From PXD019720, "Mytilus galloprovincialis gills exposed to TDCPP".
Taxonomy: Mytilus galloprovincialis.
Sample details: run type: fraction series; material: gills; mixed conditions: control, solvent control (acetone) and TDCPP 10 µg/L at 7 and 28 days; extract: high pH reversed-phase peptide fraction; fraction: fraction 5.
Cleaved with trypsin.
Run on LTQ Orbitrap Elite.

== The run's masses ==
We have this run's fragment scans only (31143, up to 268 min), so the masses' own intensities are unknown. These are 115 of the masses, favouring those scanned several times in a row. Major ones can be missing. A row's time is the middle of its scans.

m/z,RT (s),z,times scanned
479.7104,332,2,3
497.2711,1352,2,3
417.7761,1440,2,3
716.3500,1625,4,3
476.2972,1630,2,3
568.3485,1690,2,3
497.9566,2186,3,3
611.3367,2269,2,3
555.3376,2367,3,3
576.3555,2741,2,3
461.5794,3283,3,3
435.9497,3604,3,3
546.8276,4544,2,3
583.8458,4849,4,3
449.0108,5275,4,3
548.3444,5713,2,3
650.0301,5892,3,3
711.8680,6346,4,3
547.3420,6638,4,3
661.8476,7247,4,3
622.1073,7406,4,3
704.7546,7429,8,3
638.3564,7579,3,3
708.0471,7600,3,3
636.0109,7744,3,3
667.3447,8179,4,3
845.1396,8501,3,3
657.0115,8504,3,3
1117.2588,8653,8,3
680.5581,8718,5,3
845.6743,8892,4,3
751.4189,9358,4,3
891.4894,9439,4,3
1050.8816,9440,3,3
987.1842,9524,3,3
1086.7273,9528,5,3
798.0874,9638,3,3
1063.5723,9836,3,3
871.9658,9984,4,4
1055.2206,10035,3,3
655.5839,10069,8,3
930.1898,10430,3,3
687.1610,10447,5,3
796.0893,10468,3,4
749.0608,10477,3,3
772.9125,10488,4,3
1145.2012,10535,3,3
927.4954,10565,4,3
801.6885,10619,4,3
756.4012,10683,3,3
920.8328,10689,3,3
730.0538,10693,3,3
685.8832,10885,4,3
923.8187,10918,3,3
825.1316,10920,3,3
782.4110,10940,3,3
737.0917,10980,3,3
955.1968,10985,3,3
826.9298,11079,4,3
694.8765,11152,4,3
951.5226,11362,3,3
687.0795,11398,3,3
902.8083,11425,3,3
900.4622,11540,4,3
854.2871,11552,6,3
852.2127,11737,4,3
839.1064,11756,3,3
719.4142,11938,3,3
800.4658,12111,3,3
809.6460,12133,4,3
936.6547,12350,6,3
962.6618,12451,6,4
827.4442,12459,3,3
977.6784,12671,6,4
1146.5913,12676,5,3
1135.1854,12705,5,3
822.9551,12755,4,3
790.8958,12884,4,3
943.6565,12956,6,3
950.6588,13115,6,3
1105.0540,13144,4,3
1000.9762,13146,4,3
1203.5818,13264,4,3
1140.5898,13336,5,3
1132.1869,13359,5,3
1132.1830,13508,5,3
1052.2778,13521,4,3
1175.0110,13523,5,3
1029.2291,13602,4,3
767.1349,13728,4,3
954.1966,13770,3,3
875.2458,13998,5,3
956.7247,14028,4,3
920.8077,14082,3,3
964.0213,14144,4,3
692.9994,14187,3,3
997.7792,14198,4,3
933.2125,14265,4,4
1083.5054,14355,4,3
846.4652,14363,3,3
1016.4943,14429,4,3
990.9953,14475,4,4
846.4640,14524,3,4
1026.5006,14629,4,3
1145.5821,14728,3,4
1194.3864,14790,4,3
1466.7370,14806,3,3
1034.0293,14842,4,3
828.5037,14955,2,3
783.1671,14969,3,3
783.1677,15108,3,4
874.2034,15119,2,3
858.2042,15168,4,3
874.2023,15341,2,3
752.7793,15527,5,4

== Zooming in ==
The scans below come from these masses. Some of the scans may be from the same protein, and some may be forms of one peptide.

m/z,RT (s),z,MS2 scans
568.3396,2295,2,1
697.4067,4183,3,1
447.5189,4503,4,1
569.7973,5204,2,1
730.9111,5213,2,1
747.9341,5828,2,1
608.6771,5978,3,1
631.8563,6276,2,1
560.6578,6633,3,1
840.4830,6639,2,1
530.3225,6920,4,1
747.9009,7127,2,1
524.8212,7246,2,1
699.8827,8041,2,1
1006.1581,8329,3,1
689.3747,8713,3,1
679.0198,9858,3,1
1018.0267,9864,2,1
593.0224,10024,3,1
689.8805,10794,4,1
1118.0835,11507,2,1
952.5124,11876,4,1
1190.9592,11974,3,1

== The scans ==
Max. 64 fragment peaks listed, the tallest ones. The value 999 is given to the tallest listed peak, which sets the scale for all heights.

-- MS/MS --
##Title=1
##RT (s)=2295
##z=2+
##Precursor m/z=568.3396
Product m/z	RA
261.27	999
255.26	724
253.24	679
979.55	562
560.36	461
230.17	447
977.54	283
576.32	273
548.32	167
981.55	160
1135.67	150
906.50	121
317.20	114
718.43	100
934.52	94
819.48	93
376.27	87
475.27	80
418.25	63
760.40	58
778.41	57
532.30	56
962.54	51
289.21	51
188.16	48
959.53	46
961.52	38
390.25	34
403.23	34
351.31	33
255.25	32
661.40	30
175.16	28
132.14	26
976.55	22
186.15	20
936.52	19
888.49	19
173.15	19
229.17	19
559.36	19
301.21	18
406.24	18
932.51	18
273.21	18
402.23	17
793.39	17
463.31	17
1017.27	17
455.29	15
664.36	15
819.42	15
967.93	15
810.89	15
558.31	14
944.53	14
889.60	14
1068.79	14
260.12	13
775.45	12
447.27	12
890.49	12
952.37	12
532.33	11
Top candidate: [+229.1629]-STGTPSK[+229.1629]
Confidence: confident, 99%
Matched peaks: 230.17 tag ion | 260.12 TGT internal | 289.21 a1+ | 317.20 b1+ | 376.27 y1+ | 390.25 a2+ | 418.25 b2+ | 447.27 a3+ | 463.31 y2+ | 475.27 b3+ | 548.32 a4+ | 558.31 b4-H2O+ | 560.36 y3+ | 576.32 b4+ | 661.40 y4+ | 718.43 y5+ | 760.40 b6+ | 819.48 y6+ | 1135.67 precursor+

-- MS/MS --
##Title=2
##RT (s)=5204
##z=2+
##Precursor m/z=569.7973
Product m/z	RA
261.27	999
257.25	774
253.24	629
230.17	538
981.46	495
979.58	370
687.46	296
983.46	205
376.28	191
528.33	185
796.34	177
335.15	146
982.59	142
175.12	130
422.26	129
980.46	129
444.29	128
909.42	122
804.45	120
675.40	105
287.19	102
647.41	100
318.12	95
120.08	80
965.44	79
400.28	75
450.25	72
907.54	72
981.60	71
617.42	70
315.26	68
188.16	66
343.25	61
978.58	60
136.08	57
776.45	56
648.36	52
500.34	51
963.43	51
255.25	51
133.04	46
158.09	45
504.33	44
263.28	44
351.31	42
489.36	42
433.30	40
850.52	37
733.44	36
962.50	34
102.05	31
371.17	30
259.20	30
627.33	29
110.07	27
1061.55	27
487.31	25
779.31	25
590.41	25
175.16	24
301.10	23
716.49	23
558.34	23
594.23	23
Top candidate: [+229.1629]-LGQFEC[+57.0215]R
Confidence: confident, 99%
Matched peaks: 102.05 immonium E | 120.08 immonium F | 133.04 immonium C(cam) | 158.09 y1-NH3+ | 175.12 y1+ | 230.17 tag ion | 315.26 a1+ | 318.12 y2-NH3+ | 335.15 y2+ | 343.25 b1+ | 400.28 b2+ | 500.34 a3+ | 528.33 b3+ | 594.23 y4-NH3+ | 647.41 a4+ | 675.40 b4+ | 776.45 a5+ | 779.31 y6-NH3+ | 796.34 y6+ | 804.45 b5+

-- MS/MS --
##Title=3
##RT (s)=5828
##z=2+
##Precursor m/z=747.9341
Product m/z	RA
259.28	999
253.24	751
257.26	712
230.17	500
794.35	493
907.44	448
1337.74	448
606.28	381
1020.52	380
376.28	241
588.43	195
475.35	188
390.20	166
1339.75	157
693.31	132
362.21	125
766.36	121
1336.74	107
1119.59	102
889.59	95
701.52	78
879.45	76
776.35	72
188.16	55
Top candidate: [+229.1629]-C[+57.0215]TDSTIIVK[+229.1629]
Confidence: confident, 99%
Matched peaks: 230.17 tag ion | 362.21 a1+ | 376.28 y1+ | 390.20 b1+ | 475.35 y2+ | 588.43 y3+ | 606.28 b3+ | 693.31 b4+ | 701.52 y4+ | 766.36 a5+ | 776.35 b5-H2O+ | 794.35 b5+ | 879.45 a6+ | 889.59 y6+ | 907.44 b6+ | 1020.52 b7+ | 1119.59 b8+

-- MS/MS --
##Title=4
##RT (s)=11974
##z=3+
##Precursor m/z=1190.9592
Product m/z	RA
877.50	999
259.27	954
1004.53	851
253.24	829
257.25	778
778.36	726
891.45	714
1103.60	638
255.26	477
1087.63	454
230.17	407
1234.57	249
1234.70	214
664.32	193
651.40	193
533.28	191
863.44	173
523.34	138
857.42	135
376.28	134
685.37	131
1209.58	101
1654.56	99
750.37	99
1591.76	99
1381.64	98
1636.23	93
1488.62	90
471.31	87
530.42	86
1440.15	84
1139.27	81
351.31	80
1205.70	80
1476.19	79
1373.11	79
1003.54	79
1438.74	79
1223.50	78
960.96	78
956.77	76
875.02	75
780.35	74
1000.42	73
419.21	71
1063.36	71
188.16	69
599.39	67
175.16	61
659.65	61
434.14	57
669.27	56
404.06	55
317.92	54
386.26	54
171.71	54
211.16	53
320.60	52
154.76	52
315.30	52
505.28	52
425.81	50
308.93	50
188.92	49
Top candidate: [+229.1629]-SSEMNILVPK[+229.1629]DDGDFTEFPLPEQFK[+229.1629]
Confidence: confident, 99%
Matched peaks: 230.17 tag ion | 376.28 y1+ | 505.28 a3+ | 523.34 y2+ | 533.28 b3+ | 651.40 y3+ | 664.32 b4+ | 685.37 PK[+229.1629]DD internal | 750.37 a5+ | 778.36 b5+ | 857.42 PK[+229.1629]DDGD internal | 863.44 a6+ | 877.50 y5+ | 891.45 b6+ | 1004.53 b7+ | 1087.63 y7+ | 1103.60 b8+ | 1234.70 y8+

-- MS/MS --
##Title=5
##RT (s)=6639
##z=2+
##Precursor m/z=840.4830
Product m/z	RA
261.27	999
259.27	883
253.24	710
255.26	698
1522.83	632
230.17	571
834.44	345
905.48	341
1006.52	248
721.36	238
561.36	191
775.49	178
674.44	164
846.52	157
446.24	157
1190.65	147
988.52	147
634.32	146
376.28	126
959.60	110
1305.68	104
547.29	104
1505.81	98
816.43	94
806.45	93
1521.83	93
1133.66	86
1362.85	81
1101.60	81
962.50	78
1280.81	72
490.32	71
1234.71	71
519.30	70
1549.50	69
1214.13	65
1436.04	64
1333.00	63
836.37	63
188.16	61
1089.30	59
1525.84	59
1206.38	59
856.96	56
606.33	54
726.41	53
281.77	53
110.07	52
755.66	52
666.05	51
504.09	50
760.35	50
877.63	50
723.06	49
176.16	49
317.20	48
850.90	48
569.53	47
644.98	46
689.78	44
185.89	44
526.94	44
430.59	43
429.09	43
Top candidate: [+229.1629]-SETSSLATLANK[+229.1629]
Confidence: confident, 99%
Matched peaks: 230.17 tag ion | 317.20 b1+ | 376.28 y1+ | 446.24 b2+ | 490.32 y2+ | 519.30 a3+ | 547.29 b3+ | 561.36 y3+ | 606.33 a4+ | 634.32 b4+ | 674.44 y4+ | 721.36 b5+ | 775.49 y5+ | 806.45 a6+ | 816.43 b6-H2O+ | 834.44 b6+ | 846.52 y6+ | 905.48 b7+ | 959.60 y7+ | 988.52 b8-H2O+ | 1006.52 b8+ | 1101.60 b9-H2O+ | 1133.66 y9+ | 1190.65 b10+ | 1234.71 y10+

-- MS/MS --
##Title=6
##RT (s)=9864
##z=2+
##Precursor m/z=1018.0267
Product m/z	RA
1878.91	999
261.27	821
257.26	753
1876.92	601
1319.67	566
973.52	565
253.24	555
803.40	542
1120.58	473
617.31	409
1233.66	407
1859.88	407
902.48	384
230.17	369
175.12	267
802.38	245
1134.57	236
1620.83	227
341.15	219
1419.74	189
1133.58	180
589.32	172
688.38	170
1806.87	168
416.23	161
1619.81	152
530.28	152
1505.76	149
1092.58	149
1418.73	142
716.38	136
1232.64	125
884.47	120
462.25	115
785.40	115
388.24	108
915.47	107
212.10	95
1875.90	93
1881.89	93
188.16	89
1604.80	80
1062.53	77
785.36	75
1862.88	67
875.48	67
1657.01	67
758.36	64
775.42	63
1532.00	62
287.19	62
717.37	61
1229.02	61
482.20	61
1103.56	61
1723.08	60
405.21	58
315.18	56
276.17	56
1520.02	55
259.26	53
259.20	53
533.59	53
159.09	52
Top candidate: [+229.1629]-GENSVSVAFLPNEWTR
Confidence: confident, 99%
Matched peaks: 159.09 immonium W | 175.12 y1+ | 212.10 PN internal | 230.17 tag ion | 259.20 a1+ | 276.17 y2+ | 287.19 b1+ | 341.15 PNE internal | 388.24 a2+ | 405.21 SVAF internal | 416.23 b2+ | 462.25 y3+ | 530.28 b3+ | 589.32 a4+ | 617.31 b4+ | 688.38 a5+ | 716.38 b5+ | 775.42 a6+ | 785.36 y6-NH3+ | 785.40 b6-H2O+ | 802.38 y6+ | 803.40 b6+ | 884.47 b7-H2O+ | 902.48 b7+ | 915.47 y7+ | 973.52 b8+ | 1062.53 y8+ | 1092.58 a9+ | 1103.56 b9-NH3+ | 1120.58 b9+ | 1133.58 y9+ | 1232.64 y10+ | 1233.66 b10+ | 1319.67 y11+ | 1418.73 y12+ | 1419.74 y12+ M+1 | 1505.76 y13+ | 1619.81 y14+

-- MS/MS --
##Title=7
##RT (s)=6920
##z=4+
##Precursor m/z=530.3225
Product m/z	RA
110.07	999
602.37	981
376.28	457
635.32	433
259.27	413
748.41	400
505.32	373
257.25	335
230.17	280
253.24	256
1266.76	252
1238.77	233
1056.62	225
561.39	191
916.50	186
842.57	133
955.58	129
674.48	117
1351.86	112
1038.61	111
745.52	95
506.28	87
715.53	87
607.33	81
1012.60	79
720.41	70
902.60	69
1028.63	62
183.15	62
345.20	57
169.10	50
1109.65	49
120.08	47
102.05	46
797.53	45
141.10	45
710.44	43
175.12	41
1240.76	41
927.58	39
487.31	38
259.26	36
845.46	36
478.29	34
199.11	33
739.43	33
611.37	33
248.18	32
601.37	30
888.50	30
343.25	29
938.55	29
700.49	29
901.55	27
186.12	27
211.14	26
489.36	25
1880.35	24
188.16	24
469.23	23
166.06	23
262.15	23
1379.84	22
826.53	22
Top candidate: [+229.1629]-LREVVETPLLHPEK[+229.1629]
Confidence: confident, 99%
Matched peaks: 102.05 immonium E | 110.07 immonium H | 183.15 PL-CO internal | 199.11 TP internal | 211.14 PL internal | 230.17 tag ion | 343.25 b1+ | 376.28 y1+ | 478.29 b6++ | 487.31 y2-H2O+ | 505.32 y2+ | 602.37 y3+ | 611.37 b3-NH3+ | 710.44 b4-NH3+ | 739.43 y4+ | 826.53 b5+ | 927.58 a6+ | 938.55 b6-NH3+ | 955.58 b6+ | 1028.63 a7+ | 1038.61 b7-H2O+ | 1056.62 b7+ | 1238.77 a9+ | 1266.76 b9+ | 1351.86 a10+ | 1379.84 b10+

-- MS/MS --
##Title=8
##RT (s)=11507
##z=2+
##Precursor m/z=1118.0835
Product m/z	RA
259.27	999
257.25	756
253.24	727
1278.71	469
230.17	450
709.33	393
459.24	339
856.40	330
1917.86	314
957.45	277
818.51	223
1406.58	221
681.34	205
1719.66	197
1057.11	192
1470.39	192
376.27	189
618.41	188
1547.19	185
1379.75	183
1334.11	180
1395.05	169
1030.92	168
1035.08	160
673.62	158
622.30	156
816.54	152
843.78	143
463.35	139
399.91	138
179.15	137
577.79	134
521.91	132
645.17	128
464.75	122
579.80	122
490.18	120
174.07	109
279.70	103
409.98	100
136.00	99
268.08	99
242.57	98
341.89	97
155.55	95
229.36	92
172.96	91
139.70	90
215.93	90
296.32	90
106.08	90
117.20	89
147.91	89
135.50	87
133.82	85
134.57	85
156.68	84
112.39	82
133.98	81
Top candidate: [+229.1629]-NDYSFTPSEFLSLEK[+229.1629]
Confidence: confident, 99%
Matched peaks: 230.17 tag ion | 376.27 y1+ | 459.24 b2+ | 618.41 y3+ | 622.30 b3+ | 681.34 a4+ | 709.33 b4+ | 818.51 y5+ | 856.40 b5+ | 957.45 b6+ | 1278.71 y9+ | 1379.75 y10+

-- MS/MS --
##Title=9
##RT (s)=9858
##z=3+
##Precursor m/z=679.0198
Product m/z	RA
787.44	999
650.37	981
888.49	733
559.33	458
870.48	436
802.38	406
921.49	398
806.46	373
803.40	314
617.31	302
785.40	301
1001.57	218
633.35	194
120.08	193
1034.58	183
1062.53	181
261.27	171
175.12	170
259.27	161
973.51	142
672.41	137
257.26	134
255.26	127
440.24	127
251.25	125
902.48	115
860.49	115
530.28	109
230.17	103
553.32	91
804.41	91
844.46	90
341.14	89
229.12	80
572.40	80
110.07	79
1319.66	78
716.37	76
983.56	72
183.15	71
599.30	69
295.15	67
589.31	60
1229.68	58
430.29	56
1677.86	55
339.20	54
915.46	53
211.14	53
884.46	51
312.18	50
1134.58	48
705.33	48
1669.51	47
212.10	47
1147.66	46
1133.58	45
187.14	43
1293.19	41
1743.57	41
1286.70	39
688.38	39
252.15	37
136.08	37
Same neutral mass as scan 6, in a different charge state and at about the same time. Recurring here: scan 6's b7+, b8+, y1+, y6+, y7+, y8+, y9+ and y11+.
Top candidate: [+229.1629]-GENSVSVAFLPNEWTR
Confidence: confident, 99%
Matched peaks: 120.08 immonium F | 175.12 y1+ | 230.17 tag ion | 341.14 PNE internal | 530.28 b3+ | 589.31 a4+ | 599.30 b4-H2O+ | 617.31 b4+ | 688.38 a5+ | 705.33 y5+ | 716.37 b5+ | 785.40 b6-H2O+ | 802.38 y6+ | 803.40 b6+ | 884.46 b7-H2O+ | 902.48 b7+ | 915.46 y7+ | 973.51 b8+ | 1062.53 y8+ | 1133.58 y9+ | 1134.58 y9+ M+1 | 1319.66 y11+
Probably co-isolated: [+229.1629]-TVELDTLLDGVPIQHR/3 at m/z 679.05, with 312.18 y2+ | 430.29 b2+ | 440.24 y3+ | 553.32 y4+ | 559.33 b3+ | 650.37 y5+ | 672.41 b4+ | 787.44 b5+ | 806.46 y7+ | 888.49 b6+ | 921.49 y8+ | 1001.57 b7+ | 1034.58 y9+ | 1147.66 y10+ | 1229.68 b9+ | 1286.70 b10+

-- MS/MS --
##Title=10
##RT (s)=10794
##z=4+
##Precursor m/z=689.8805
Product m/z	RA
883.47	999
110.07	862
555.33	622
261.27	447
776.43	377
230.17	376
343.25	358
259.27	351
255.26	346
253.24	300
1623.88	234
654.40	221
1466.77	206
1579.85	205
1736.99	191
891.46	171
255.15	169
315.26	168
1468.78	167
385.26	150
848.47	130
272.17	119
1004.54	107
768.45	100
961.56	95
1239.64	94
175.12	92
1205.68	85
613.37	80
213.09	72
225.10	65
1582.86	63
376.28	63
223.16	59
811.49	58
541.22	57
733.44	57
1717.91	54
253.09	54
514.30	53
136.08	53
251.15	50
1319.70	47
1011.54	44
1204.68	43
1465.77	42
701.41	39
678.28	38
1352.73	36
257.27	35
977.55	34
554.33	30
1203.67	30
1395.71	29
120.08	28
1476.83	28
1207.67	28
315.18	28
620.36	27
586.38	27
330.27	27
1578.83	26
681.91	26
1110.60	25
Top candidate: [+229.1629]-LPDVNDHLFDK[+229.1629]IDYVELPR
Confidence: confident, 99%
Matched peaks: 110.07 immonium H | 120.08 immonium F | 136.08 immonium Y | 175.12 y1+ | 213.09 PD internal | 223.16 HL-CO internal | 225.10 DH-CO internal | 230.17 tag ion | 251.15 HL internal | 253.09 DH internal | 255.15 y2-NH3+ | 272.17 y2+ | 315.26 a1+ | 343.25 b1+ | 385.26 y3+ | 514.30 y4+ | 541.22 PDVND internal | 555.33 b3+ | 586.38 DK[+229.1629]I internal | 613.37 y5+ | 620.36 FDK[+229.1629] internal | 654.40 b4+ | 678.28 PDVNDH internal | 701.41 DK[+229.1629]ID internal | 733.44 LFDK[+229.1629] internal | 768.45 b5+ | 776.43 y6+ | 883.47 b6+ | 891.46 y7+ | 1004.54 y8+ | 1395.71 b10+ | 1476.83 y10+ | 1623.88 y11+ | 1736.99 y12+

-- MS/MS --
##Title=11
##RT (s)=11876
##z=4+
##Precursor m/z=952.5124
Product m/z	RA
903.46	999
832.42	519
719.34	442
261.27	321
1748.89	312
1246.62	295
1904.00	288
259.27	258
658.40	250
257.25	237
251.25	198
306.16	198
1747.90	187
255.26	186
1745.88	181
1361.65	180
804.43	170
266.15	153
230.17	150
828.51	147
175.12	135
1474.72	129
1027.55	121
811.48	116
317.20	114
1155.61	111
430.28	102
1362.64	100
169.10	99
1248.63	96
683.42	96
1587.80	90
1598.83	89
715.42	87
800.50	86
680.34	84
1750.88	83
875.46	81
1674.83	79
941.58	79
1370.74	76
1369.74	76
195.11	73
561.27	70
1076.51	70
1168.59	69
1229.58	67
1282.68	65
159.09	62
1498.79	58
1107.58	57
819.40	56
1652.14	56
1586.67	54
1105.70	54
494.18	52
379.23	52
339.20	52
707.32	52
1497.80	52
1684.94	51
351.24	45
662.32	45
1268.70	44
Top candidate: [+229.1629]-ESDTGLAPPALWDLAADK[+229.1629]QTLQSEQPLQVAR
Confidence: probable, 90%
Matched peaks: 159.09 immonium W | 175.12 y1+ | 230.17 tag ion | 266.15 APP internal | 339.20 QPL internal | 379.23 LAPP internal | 561.27 b3+ | 662.32 b4+ | 680.34 PPALWD internal | 683.42 y6+ | 719.34 b5+ | 804.43 a6+ | 811.48 y7+ | 832.42 b6+ | 875.46 a7+ | 903.46 b7+ | 1027.55 y9+ | 1155.61 y10+ | 1168.59 b10+ | 1268.70 y11+ | 1369.74 y12+ | 1370.74 y12+ M+1 | 1497.80 y13+ | 1498.79 b24++

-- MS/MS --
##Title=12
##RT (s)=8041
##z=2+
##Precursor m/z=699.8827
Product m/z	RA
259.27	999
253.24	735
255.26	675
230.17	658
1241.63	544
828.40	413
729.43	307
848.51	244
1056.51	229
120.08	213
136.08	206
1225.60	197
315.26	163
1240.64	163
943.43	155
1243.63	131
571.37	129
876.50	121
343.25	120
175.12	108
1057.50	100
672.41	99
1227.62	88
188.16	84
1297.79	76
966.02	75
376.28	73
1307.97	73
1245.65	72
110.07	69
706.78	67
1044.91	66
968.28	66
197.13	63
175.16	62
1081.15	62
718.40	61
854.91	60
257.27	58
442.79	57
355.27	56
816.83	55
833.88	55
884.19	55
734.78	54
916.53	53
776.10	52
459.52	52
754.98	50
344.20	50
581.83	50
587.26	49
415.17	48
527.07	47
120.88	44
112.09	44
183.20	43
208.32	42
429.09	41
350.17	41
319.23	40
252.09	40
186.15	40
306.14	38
Top candidate: [+229.1629]-ILDTGFYQGR
Confidence: probable, 95%
Matched peaks: 112.09 immonium R-NH3 | 120.08 immonium F | 136.08 immonium Y | 175.12 y1+ | 230.17 tag ion | 306.14 TGF internal | 315.26 a1+ | 343.25 b1+ | 571.37 b3+ | 672.41 b4+ | 729.43 b5+ | 828.40 y7+ | 848.51 a6+ | 876.50 b6+ | 943.43 y8+ | 1056.51 y9+

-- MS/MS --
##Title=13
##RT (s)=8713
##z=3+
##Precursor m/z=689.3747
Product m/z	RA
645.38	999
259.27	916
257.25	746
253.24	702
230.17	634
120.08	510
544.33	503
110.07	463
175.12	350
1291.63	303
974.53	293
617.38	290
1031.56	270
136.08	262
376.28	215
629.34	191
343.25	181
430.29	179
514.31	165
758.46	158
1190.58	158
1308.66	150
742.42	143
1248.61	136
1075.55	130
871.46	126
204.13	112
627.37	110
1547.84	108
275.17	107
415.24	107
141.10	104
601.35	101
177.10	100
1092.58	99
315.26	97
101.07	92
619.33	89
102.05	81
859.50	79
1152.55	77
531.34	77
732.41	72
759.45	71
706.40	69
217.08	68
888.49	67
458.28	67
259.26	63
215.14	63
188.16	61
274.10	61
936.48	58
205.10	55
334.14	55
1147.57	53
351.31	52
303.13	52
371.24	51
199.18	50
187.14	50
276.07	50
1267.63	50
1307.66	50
Top candidate: [+229.1629]-LSNTITDGFELDVTRR
Confidence: confident, 99%
Matched peaks: 102.05 immonium E | 120.08 immonium F | 175.12 y1+ | 177.10 GF-CO internal | 187.14 TI-CO internal | 205.10 GF internal | 215.14 TI internal | 217.08 TD internal | 230.17 tag ion | 274.10 TDG internal | 303.13 SNT internal | 315.26 a1+ | 334.14 GFE internal | 343.25 b1+ | 415.24 y3-NH3+ | 430.29 b2+ | 514.31 y4-NH3+ | 531.34 y4+ | 544.33 b3+ | 617.38 a4+ | 627.37 b4-H2O+ | 629.34 y5-NH3+ | 645.38 b4+ | 742.42 y6-NH3+ | 758.46 b5+ | 759.45 y6+ | 859.50 b6+ | 871.46 y7-NH3+ | 888.49 y7+ | 974.53 b7+ | 1031.56 b8+ | 1075.55 y9-NH3+ | 1092.58 y9+ | 1190.58 y10-NH3+ | 1291.63 y11-NH3+ | 1307.66 b10+ | 1308.66 y11+

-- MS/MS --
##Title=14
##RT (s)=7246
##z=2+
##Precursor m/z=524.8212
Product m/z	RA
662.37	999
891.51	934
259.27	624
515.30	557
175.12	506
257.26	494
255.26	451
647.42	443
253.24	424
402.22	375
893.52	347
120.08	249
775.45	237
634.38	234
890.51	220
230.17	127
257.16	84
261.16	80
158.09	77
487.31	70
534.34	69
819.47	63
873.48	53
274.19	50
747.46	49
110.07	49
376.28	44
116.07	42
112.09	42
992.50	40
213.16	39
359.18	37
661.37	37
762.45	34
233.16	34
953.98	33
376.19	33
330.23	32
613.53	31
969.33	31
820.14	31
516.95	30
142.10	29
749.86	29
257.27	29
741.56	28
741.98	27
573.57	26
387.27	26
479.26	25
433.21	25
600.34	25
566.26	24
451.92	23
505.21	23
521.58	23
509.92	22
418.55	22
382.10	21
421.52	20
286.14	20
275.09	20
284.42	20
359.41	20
Top candidate: [+229.1629]-GDIFLVR
Confidence: unlikely, 30%
Other contenders: [+229.1629]-GDILFVR (unlikely, 25%)
Two adjacent residues could be the other way round.
Matched peaks, assuming the first: 112.09 immonium R-NH3 | 120.08 immonium F | 158.09 y1-NH3+ | 175.12 y1+ | 213.16 LV internal | 230.17 tag ion | 233.16 IF-CO internal | 257.16 y2-NH3+ | 261.16 IF internal | 274.19 y2+ | 376.19 DIF internal | 387.27 y3+ | 402.22 b2+ | 487.31 a3+ | 515.30 b3+ | 534.34 y4+ | 634.38 a4+ | 647.42 y5+ | 662.37 b4+ | 747.46 a5+ | 762.45 y6+ | 775.45 b5+

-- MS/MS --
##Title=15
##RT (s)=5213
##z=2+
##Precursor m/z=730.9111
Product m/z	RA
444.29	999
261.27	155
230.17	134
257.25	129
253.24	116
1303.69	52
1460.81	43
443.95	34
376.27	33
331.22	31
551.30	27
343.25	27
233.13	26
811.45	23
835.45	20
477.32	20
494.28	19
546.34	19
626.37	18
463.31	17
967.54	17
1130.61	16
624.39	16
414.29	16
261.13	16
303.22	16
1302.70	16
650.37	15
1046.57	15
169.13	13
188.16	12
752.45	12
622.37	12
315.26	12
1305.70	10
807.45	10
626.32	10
Top candidate: [+229.1629]-TYGVGQYSK[+229.1629]
Confidence: probable, 90%
Matched peaks: 230.17 tag ion | 303.22 a1+ | 331.22 b1+ | 376.27 y1+ | 463.31 y2+ | 494.28 b2+ | 551.30 b3+ | 622.37 a4+ | 626.37 y3+ | 650.37 b4+ | 807.45 a6+ | 811.45 y5+ | 835.45 b6+ | 967.54 y7+ | 1130.61 y8+ | 1460.81 precursor+

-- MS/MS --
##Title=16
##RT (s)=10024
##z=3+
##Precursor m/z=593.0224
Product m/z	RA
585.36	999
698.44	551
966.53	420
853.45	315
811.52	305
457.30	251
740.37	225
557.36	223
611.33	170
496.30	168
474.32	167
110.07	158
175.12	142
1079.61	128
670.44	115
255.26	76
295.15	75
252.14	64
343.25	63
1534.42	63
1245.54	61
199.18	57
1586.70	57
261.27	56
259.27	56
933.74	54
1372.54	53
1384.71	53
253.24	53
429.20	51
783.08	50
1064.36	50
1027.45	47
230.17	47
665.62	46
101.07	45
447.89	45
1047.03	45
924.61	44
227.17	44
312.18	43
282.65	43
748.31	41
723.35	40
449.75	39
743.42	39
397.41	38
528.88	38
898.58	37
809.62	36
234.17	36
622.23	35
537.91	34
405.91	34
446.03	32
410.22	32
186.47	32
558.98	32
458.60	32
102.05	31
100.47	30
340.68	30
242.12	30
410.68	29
Top candidate: [+229.1629]-INQIILLEDAIHR
Confidence: confident, 99%
Matched peaks: 101.07 immonium Q | 102.05 immonium E | 110.07 immonium H | 175.12 y1+ | 199.18 II-CO internal | 227.17 II internal | 230.17 tag ion | 295.15 y2-NH3+ | 312.18 y2+ | 343.25 b1+ | 429.20 LEDA internal | 457.30 b2+ | 496.30 y4+ | 557.36 a3+ | 585.36 b3+ | 611.33 y5+ | 670.44 a4+ | 698.44 b4+ | 723.35 y6-NH3+ | 740.37 y6+ | 811.52 b5+ | 853.45 y7+ | 924.61 b6+ | 966.53 y8+ | 1079.61 y9+

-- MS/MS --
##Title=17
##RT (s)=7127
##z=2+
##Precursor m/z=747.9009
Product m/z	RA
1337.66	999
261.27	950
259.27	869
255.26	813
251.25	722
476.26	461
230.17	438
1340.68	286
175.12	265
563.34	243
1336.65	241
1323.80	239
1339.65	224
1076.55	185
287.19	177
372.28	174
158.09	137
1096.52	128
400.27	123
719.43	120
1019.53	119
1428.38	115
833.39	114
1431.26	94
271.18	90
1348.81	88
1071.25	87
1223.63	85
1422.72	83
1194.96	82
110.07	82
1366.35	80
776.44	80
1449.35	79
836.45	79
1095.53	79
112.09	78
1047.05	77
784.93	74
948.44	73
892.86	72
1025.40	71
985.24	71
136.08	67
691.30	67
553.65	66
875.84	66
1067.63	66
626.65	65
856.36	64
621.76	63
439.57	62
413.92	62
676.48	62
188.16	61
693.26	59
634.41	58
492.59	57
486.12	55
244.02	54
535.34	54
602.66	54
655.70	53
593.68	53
Top candidate: [+229.1629]-GLYVGGQDGMLR
Confidence: confident, 99%
Matched peaks: 112.09 immonium R-NH3 | 136.08 immonium Y | 158.09 y1-NH3+ | 175.12 y1+ | 230.17 tag ion | 271.18 y2-NH3+ | 287.19 b1+ | 372.28 a2+ | 400.27 b2+ | 476.26 y4+ | 535.34 a3+ | 563.34 b3+ | 719.43 b5+ | 776.44 b6+ | 833.39 y8+ | 1019.53 b8+ | 1076.55 b9+ | 1095.53 y10+

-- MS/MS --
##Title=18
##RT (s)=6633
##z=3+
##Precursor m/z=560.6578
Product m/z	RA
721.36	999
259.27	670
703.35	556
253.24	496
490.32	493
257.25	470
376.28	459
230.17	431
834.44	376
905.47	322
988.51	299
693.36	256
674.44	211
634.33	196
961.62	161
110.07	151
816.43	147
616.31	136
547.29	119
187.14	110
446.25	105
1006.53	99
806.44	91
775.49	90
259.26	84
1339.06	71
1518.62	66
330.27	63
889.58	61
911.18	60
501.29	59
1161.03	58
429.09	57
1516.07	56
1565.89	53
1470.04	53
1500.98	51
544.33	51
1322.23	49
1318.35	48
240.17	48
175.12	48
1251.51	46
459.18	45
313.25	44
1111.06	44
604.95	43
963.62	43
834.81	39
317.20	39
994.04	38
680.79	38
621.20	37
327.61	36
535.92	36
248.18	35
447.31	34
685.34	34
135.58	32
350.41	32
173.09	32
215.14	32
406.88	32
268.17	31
Same neutral mass as scan 5, at another charge and at about the same time. Shared peaks include scan 5's b5+, b6+, b7+, b8+, y1+, y2+, y4+ and y5+.
Top candidate: [+229.1629]-SETSSLATLANK[+229.1629]
Confidence: confident, 99%
Matched peaks: 173.09 AT internal | 187.14 TL-CO internal | 215.14 TL internal | 230.17 tag ion | 317.20 b1+ | 376.28 y1+ | 446.25 b2+ | 490.32 y2+ | 544.33 y3-NH3+ | 547.29 b3+ | 616.31 b4-H2O+ | 634.33 b4+ | 674.44 y4+ | 693.36 a5+ | 703.35 b5-H2O+ | 721.36 b5+ | 775.49 y5+ | 806.44 a6+ | 816.43 b6-H2O+ | 834.44 b6+ | 905.47 b7+ | 988.51 b8-H2O+ | 1006.53 b8+

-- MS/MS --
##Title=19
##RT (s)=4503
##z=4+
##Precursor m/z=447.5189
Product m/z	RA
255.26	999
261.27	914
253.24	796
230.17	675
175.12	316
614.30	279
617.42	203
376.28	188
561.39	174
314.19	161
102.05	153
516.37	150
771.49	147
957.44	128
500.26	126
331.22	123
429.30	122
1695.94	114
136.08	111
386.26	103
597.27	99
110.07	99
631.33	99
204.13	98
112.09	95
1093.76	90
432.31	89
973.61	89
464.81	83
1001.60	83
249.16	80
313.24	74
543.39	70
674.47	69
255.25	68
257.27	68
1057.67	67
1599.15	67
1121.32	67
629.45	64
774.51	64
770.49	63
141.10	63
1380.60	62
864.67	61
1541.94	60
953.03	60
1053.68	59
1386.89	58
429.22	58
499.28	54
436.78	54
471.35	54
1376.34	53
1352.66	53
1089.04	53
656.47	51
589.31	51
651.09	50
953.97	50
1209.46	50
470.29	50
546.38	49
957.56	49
Top candidate: [+229.1629]-K[+229.1629]LIDEVNADRR
Confidence: probable, 95%
Matched peaks: 102.05 immonium E | 112.09 immonium R-NH3 | 175.12 y1+ | 230.17 tag ion | 314.19 y2-NH3+ | 331.22 y2+ | 429.22 y3-NH3+ | 464.81 b4++ | 499.28 y4-H2O+ | 500.26 y4-NH3+ | 614.30 y5-NH3+ | 631.33 y5+ | 957.44 y8-NH3+ | 1057.67 b5+

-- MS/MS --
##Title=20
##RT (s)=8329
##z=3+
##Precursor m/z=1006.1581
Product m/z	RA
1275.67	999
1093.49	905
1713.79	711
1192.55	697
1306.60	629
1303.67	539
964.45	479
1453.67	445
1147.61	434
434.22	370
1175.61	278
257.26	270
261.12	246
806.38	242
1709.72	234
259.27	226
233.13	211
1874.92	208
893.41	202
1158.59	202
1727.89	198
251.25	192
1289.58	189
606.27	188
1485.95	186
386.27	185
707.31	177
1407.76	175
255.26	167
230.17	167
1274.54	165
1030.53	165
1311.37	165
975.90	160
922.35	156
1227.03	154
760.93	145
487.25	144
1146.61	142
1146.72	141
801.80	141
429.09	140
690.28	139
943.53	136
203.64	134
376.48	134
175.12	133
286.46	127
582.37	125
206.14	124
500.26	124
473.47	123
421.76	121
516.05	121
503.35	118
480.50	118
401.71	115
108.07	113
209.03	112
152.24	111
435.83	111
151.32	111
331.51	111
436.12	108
Top candidate: [+229.1629]-RYPAGLC[+57.0215]QQPYFNVEASVTGDC[+57.0215]VR
Confidence: confident, 99%
Matched peaks: 175.12 y1+ | 230.17 tag ion | 233.13 YP-CO internal | 261.12 YP internal | 386.27 b1+ | 434.22 y3+ | 606.27 y5+ | 690.28 y6-NH3+ | 707.31 y6+ | 806.38 y7+ | 893.41 y8+ | 964.45 y9+ | 1030.53 b7-NH3+ | 1093.49 y10+ | 1158.59 b8-NH3+ | 1175.61 b8+ | 1192.55 y11+ | 1275.67 a9+ | 1289.58 y12-NH3+ | 1303.67 b9+ | 1306.60 y12+ | 1453.67 y13+ | 1713.79 y15+

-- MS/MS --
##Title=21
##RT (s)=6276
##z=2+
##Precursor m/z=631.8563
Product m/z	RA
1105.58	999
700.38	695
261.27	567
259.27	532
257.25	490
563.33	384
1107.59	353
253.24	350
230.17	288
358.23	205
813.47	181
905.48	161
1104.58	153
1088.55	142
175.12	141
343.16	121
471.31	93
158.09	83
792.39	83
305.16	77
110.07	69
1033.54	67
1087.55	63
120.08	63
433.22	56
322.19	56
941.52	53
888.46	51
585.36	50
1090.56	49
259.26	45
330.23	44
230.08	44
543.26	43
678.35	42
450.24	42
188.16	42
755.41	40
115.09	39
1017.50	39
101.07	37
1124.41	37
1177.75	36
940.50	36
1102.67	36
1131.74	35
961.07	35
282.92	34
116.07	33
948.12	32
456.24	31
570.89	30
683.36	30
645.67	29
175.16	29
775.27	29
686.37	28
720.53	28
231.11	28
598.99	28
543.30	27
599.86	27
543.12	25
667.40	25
Top candidate: [+229.1629]-QINDLQFR
Confidence: confident, 99%
Matched peaks: 101.07 immonium Q | 120.08 immonium F | 158.09 y1-NH3+ | 175.12 y1+ | 230.17 tag ion | 305.16 y2-NH3+ | 322.19 y2+ | 330.23 a1+ | 343.16 IND internal | 358.23 b1+ | 433.22 y3-NH3+ | 450.24 y3+ | 456.24 INDL internal | 471.31 b2+ | 563.33 y4+ | 585.36 b3+ | 678.35 y5+ | 683.36 b4-NH3+ | 700.38 b4+ | 792.39 y6+ | 813.47 b5+ | 888.46 y7-NH3+ | 905.48 y7+ | 941.52 b6+

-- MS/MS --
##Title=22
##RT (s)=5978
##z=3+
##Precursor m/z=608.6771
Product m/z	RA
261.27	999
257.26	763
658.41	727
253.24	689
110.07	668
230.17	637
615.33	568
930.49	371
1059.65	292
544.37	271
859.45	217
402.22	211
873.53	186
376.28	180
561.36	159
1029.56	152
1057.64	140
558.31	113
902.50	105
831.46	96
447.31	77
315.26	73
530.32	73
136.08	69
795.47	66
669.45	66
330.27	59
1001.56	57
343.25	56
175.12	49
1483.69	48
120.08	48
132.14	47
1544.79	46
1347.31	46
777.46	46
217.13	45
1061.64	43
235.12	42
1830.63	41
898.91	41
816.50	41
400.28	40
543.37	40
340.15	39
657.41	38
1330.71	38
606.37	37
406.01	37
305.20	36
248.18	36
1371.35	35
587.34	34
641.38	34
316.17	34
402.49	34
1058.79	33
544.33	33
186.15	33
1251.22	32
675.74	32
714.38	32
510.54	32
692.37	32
Top candidate: [+229.1629]-GN[+0.9840]GVGPFAVHPNAK[+229.1629]
Confidence: confident, 98%
Matched peaks: 110.07 immonium H | 120.08 immonium F | 230.17 tag ion | 316.17 PFA internal | 376.28 y1+ | 402.22 b2+ | 447.31 y2+ | 530.32 a4+ | 544.33 y3-NH3+ | 558.31 b4+ | 561.36 y3+ | 587.34 a5+ | 615.33 b5+ | 641.38 y4-NH3+ | 658.41 y4+ | 795.47 y5+ | 831.46 a7+ | 859.45 b7+ | 902.50 a8+ | 930.49 b8+ | 1001.56 a9+ | 1029.56 b9+

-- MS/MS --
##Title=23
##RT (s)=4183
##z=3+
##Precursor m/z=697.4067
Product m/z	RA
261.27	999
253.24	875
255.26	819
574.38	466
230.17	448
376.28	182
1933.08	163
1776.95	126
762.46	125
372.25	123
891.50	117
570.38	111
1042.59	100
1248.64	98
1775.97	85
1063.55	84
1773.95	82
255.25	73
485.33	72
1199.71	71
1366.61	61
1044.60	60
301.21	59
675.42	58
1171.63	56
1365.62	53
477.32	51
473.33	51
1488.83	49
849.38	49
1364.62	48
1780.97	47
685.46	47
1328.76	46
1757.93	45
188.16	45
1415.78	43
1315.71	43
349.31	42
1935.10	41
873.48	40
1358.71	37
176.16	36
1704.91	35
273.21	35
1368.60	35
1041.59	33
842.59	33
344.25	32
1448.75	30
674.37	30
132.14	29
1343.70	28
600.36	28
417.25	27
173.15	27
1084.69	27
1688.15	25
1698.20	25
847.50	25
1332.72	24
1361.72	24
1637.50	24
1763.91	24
Top candidate: [+229.1629]-AALK[+229.1629]GQGDESTPTK[+229.1629]
Confidence: confident, 99%
Matched peaks: 230.17 tag ion | 273.21 a1+ | 301.21 b1+ | 344.25 a2+ | 372.25 b2+ | 376.28 y1+ | 477.32 y2+ | 485.33 b3+ | 574.38 y3+ | 600.36 b8++ | 675.42 y4+ | 762.46 y5+ | 842.59 b4+ | 873.48 y6-H2O+ | 891.50 y6+ | 1063.55 y8+ | 1084.69 b7+ | 1199.71 b8+ | 1248.64 y10+ | 1328.76 b9+ | 1415.78 b10+

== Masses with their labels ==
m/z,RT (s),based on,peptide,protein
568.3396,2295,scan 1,[+229.1629]-STGTPSK[+229.1629],Endonuclease/exonuclease/phosphatase domain-containing protein (A0A8B6C964)
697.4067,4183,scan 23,[+229.1629]-AALK[+229.1629]GQGDESTPTK[+229.1629],Endonuclease/exonuclease/phosphatase domain-containing protein (A0A8B6C964)
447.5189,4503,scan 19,[+229.1629]-K[+229.1629]LIDEVNADRR,Cilia- and flagella-associated protein 43 (A0A8B6DYY6)
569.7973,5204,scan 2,[+229.1629]-LGQFEC[+57.0215]R,Heparan sulfate proteoglycan 2 (Perlecan) (A0A8B6H9R0)
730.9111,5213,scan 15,[+229.1629]-TYGVGQYSK[+229.1629],26S proteasome regulatory subunit 7 (A0A8B6D816)
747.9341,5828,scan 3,[+229.1629]-C[+57.0215]TDSTIIVK[+229.1629],Adenylyl cyclase-associated protein (A0A8B6D2D4)
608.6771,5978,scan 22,[+229.1629]-GN[+0.9840]GVGPFAVHPNAK[+229.1629],Cilia- and flagella-associated protein 43 (A0A8B6DYY6)
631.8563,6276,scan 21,[+229.1629]-QINDLQFR,Heparan sulfate proteoglycan 2 (Perlecan) (A0A8B6H9R0)
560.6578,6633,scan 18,[+229.1629]-SETSSLATLANK[+229.1629],Endonuclease/exonuclease/phosphatase domain-containing protein (A0A8B6C964)
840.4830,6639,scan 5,[+229.1629]-SETSSLATLANK[+229.1629],Endonuclease/exonuclease/phosphatase domain-containing protein (A0A8B6C964)
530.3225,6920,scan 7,[+229.1629]-LREVVETPLLHPEK[+229.1629],26S proteasome regulatory subunit 7 (A0A8B6D816)
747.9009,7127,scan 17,[+229.1629]-GLYVGGQDGMLR,Cilia- and flagella-associated protein 43 (A0A8B6DYY6)
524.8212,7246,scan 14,[+229.1629]-GDIFLVR (only a guess),-
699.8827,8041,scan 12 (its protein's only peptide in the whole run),[+229.1629]-ILDTGFYQGR,Fibronectin type-III domain-containing protein (A0A8B6H5E6) (rests on one peptide)
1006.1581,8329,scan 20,[+229.1629]-RYPAGLC[+57.0215]QQPYFNVEASVTGDC[+57.0215]VR,Heparan sulfate proteoglycan 2 (Perlecan) (A0A8B6H9R0)
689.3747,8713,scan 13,[+229.1629]-LSNTITDGFELDVTRR,Heparan sulfate proteoglycan 2 (Perlecan) (A0A8B6H9R0)
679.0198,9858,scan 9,[+229.1629]-GENSVSVAFLPNEWTR,Heparan sulfate proteoglycan 2 (Perlecan) (A0A8B6H9R0)
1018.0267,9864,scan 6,[+229.1629]-GENSVSVAFLPNEWTR,Heparan sulfate proteoglycan 2 (Perlecan) (A0A8B6H9R0)
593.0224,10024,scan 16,[+229.1629]-INQIILLEDAIHR,Cilia- and flagella-associated protein 43 (A0A8B6DYY6)
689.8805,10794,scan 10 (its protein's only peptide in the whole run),[+229.1629]-LPDVNDHLFDK[+229.1629]IDYVELPR,Heterogeneous nuclear ribonucleoprotein U-like protein 1 (A0A8B6CXJ9) (rests on one peptide)
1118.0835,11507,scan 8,[+229.1629]-NDYSFTPSEFLSLEK[+229.1629],Endonuclease/exonuclease/phosphatase domain-containing protein (A0A8B6C964)
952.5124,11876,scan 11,[+229.1629]-ESDTGLAPPALWDLAADK[+229.1629]QTLQSEQPLQVAR,26S proteasome regulatory subunit 7 (A0A8B6D816)
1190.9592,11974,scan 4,[+229.1629]-SSEMNILVPK[+229.1629]DDGDFTEFPLPEQFK[+229.1629],Adenylyl cyclase-associated protein (A0A8B6D2D4)

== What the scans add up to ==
- Scans 1, 5, 8, 18 and 23: 4 peptides of Endonuclease/exonuclease/phosphatase domain-containing protein (MGAL_10B017030, A0A8B6C964). These scans cover residues 67-80, 123-129, 684-698 and 768-779 of its 994 residues.
- Scans 2, 6, 9, 13, 20 and 21: 5 peptides of Heparan sulfate proteoglycan 2 (Perlecan) (MGAL_10B082162, A0A8B6H9R0). These scans cover residues 249-256, 448-454, 1153-1176, 1303-1318 and 2025-2040 of its 2284 residues.
- Scans 3 and 4: 2 peptides of Adenylyl cyclase-associated protein (MGAL_10B040903, A0A8B6D2D4). These scans cover residues 270-278 and 348-372 of its 388 residues.
- Scans 7, 11 and 15: 3 peptides of 26S proteasome regulatory subunit 7 (MGAL_10B022921, A0A8B6D816). These scans cover residues 37-45, 69-99 and 189-202 of its 456 residues.
- Scans 16, 17, 19 and 22: 4 peptides of Cilia- and flagella-associated protein 43 (MGAL_10B058930, A0A8B6DYY6). These scans cover residues 52-65, 338-349, 1061-1073 and 1670-1680 of its 1732 residues.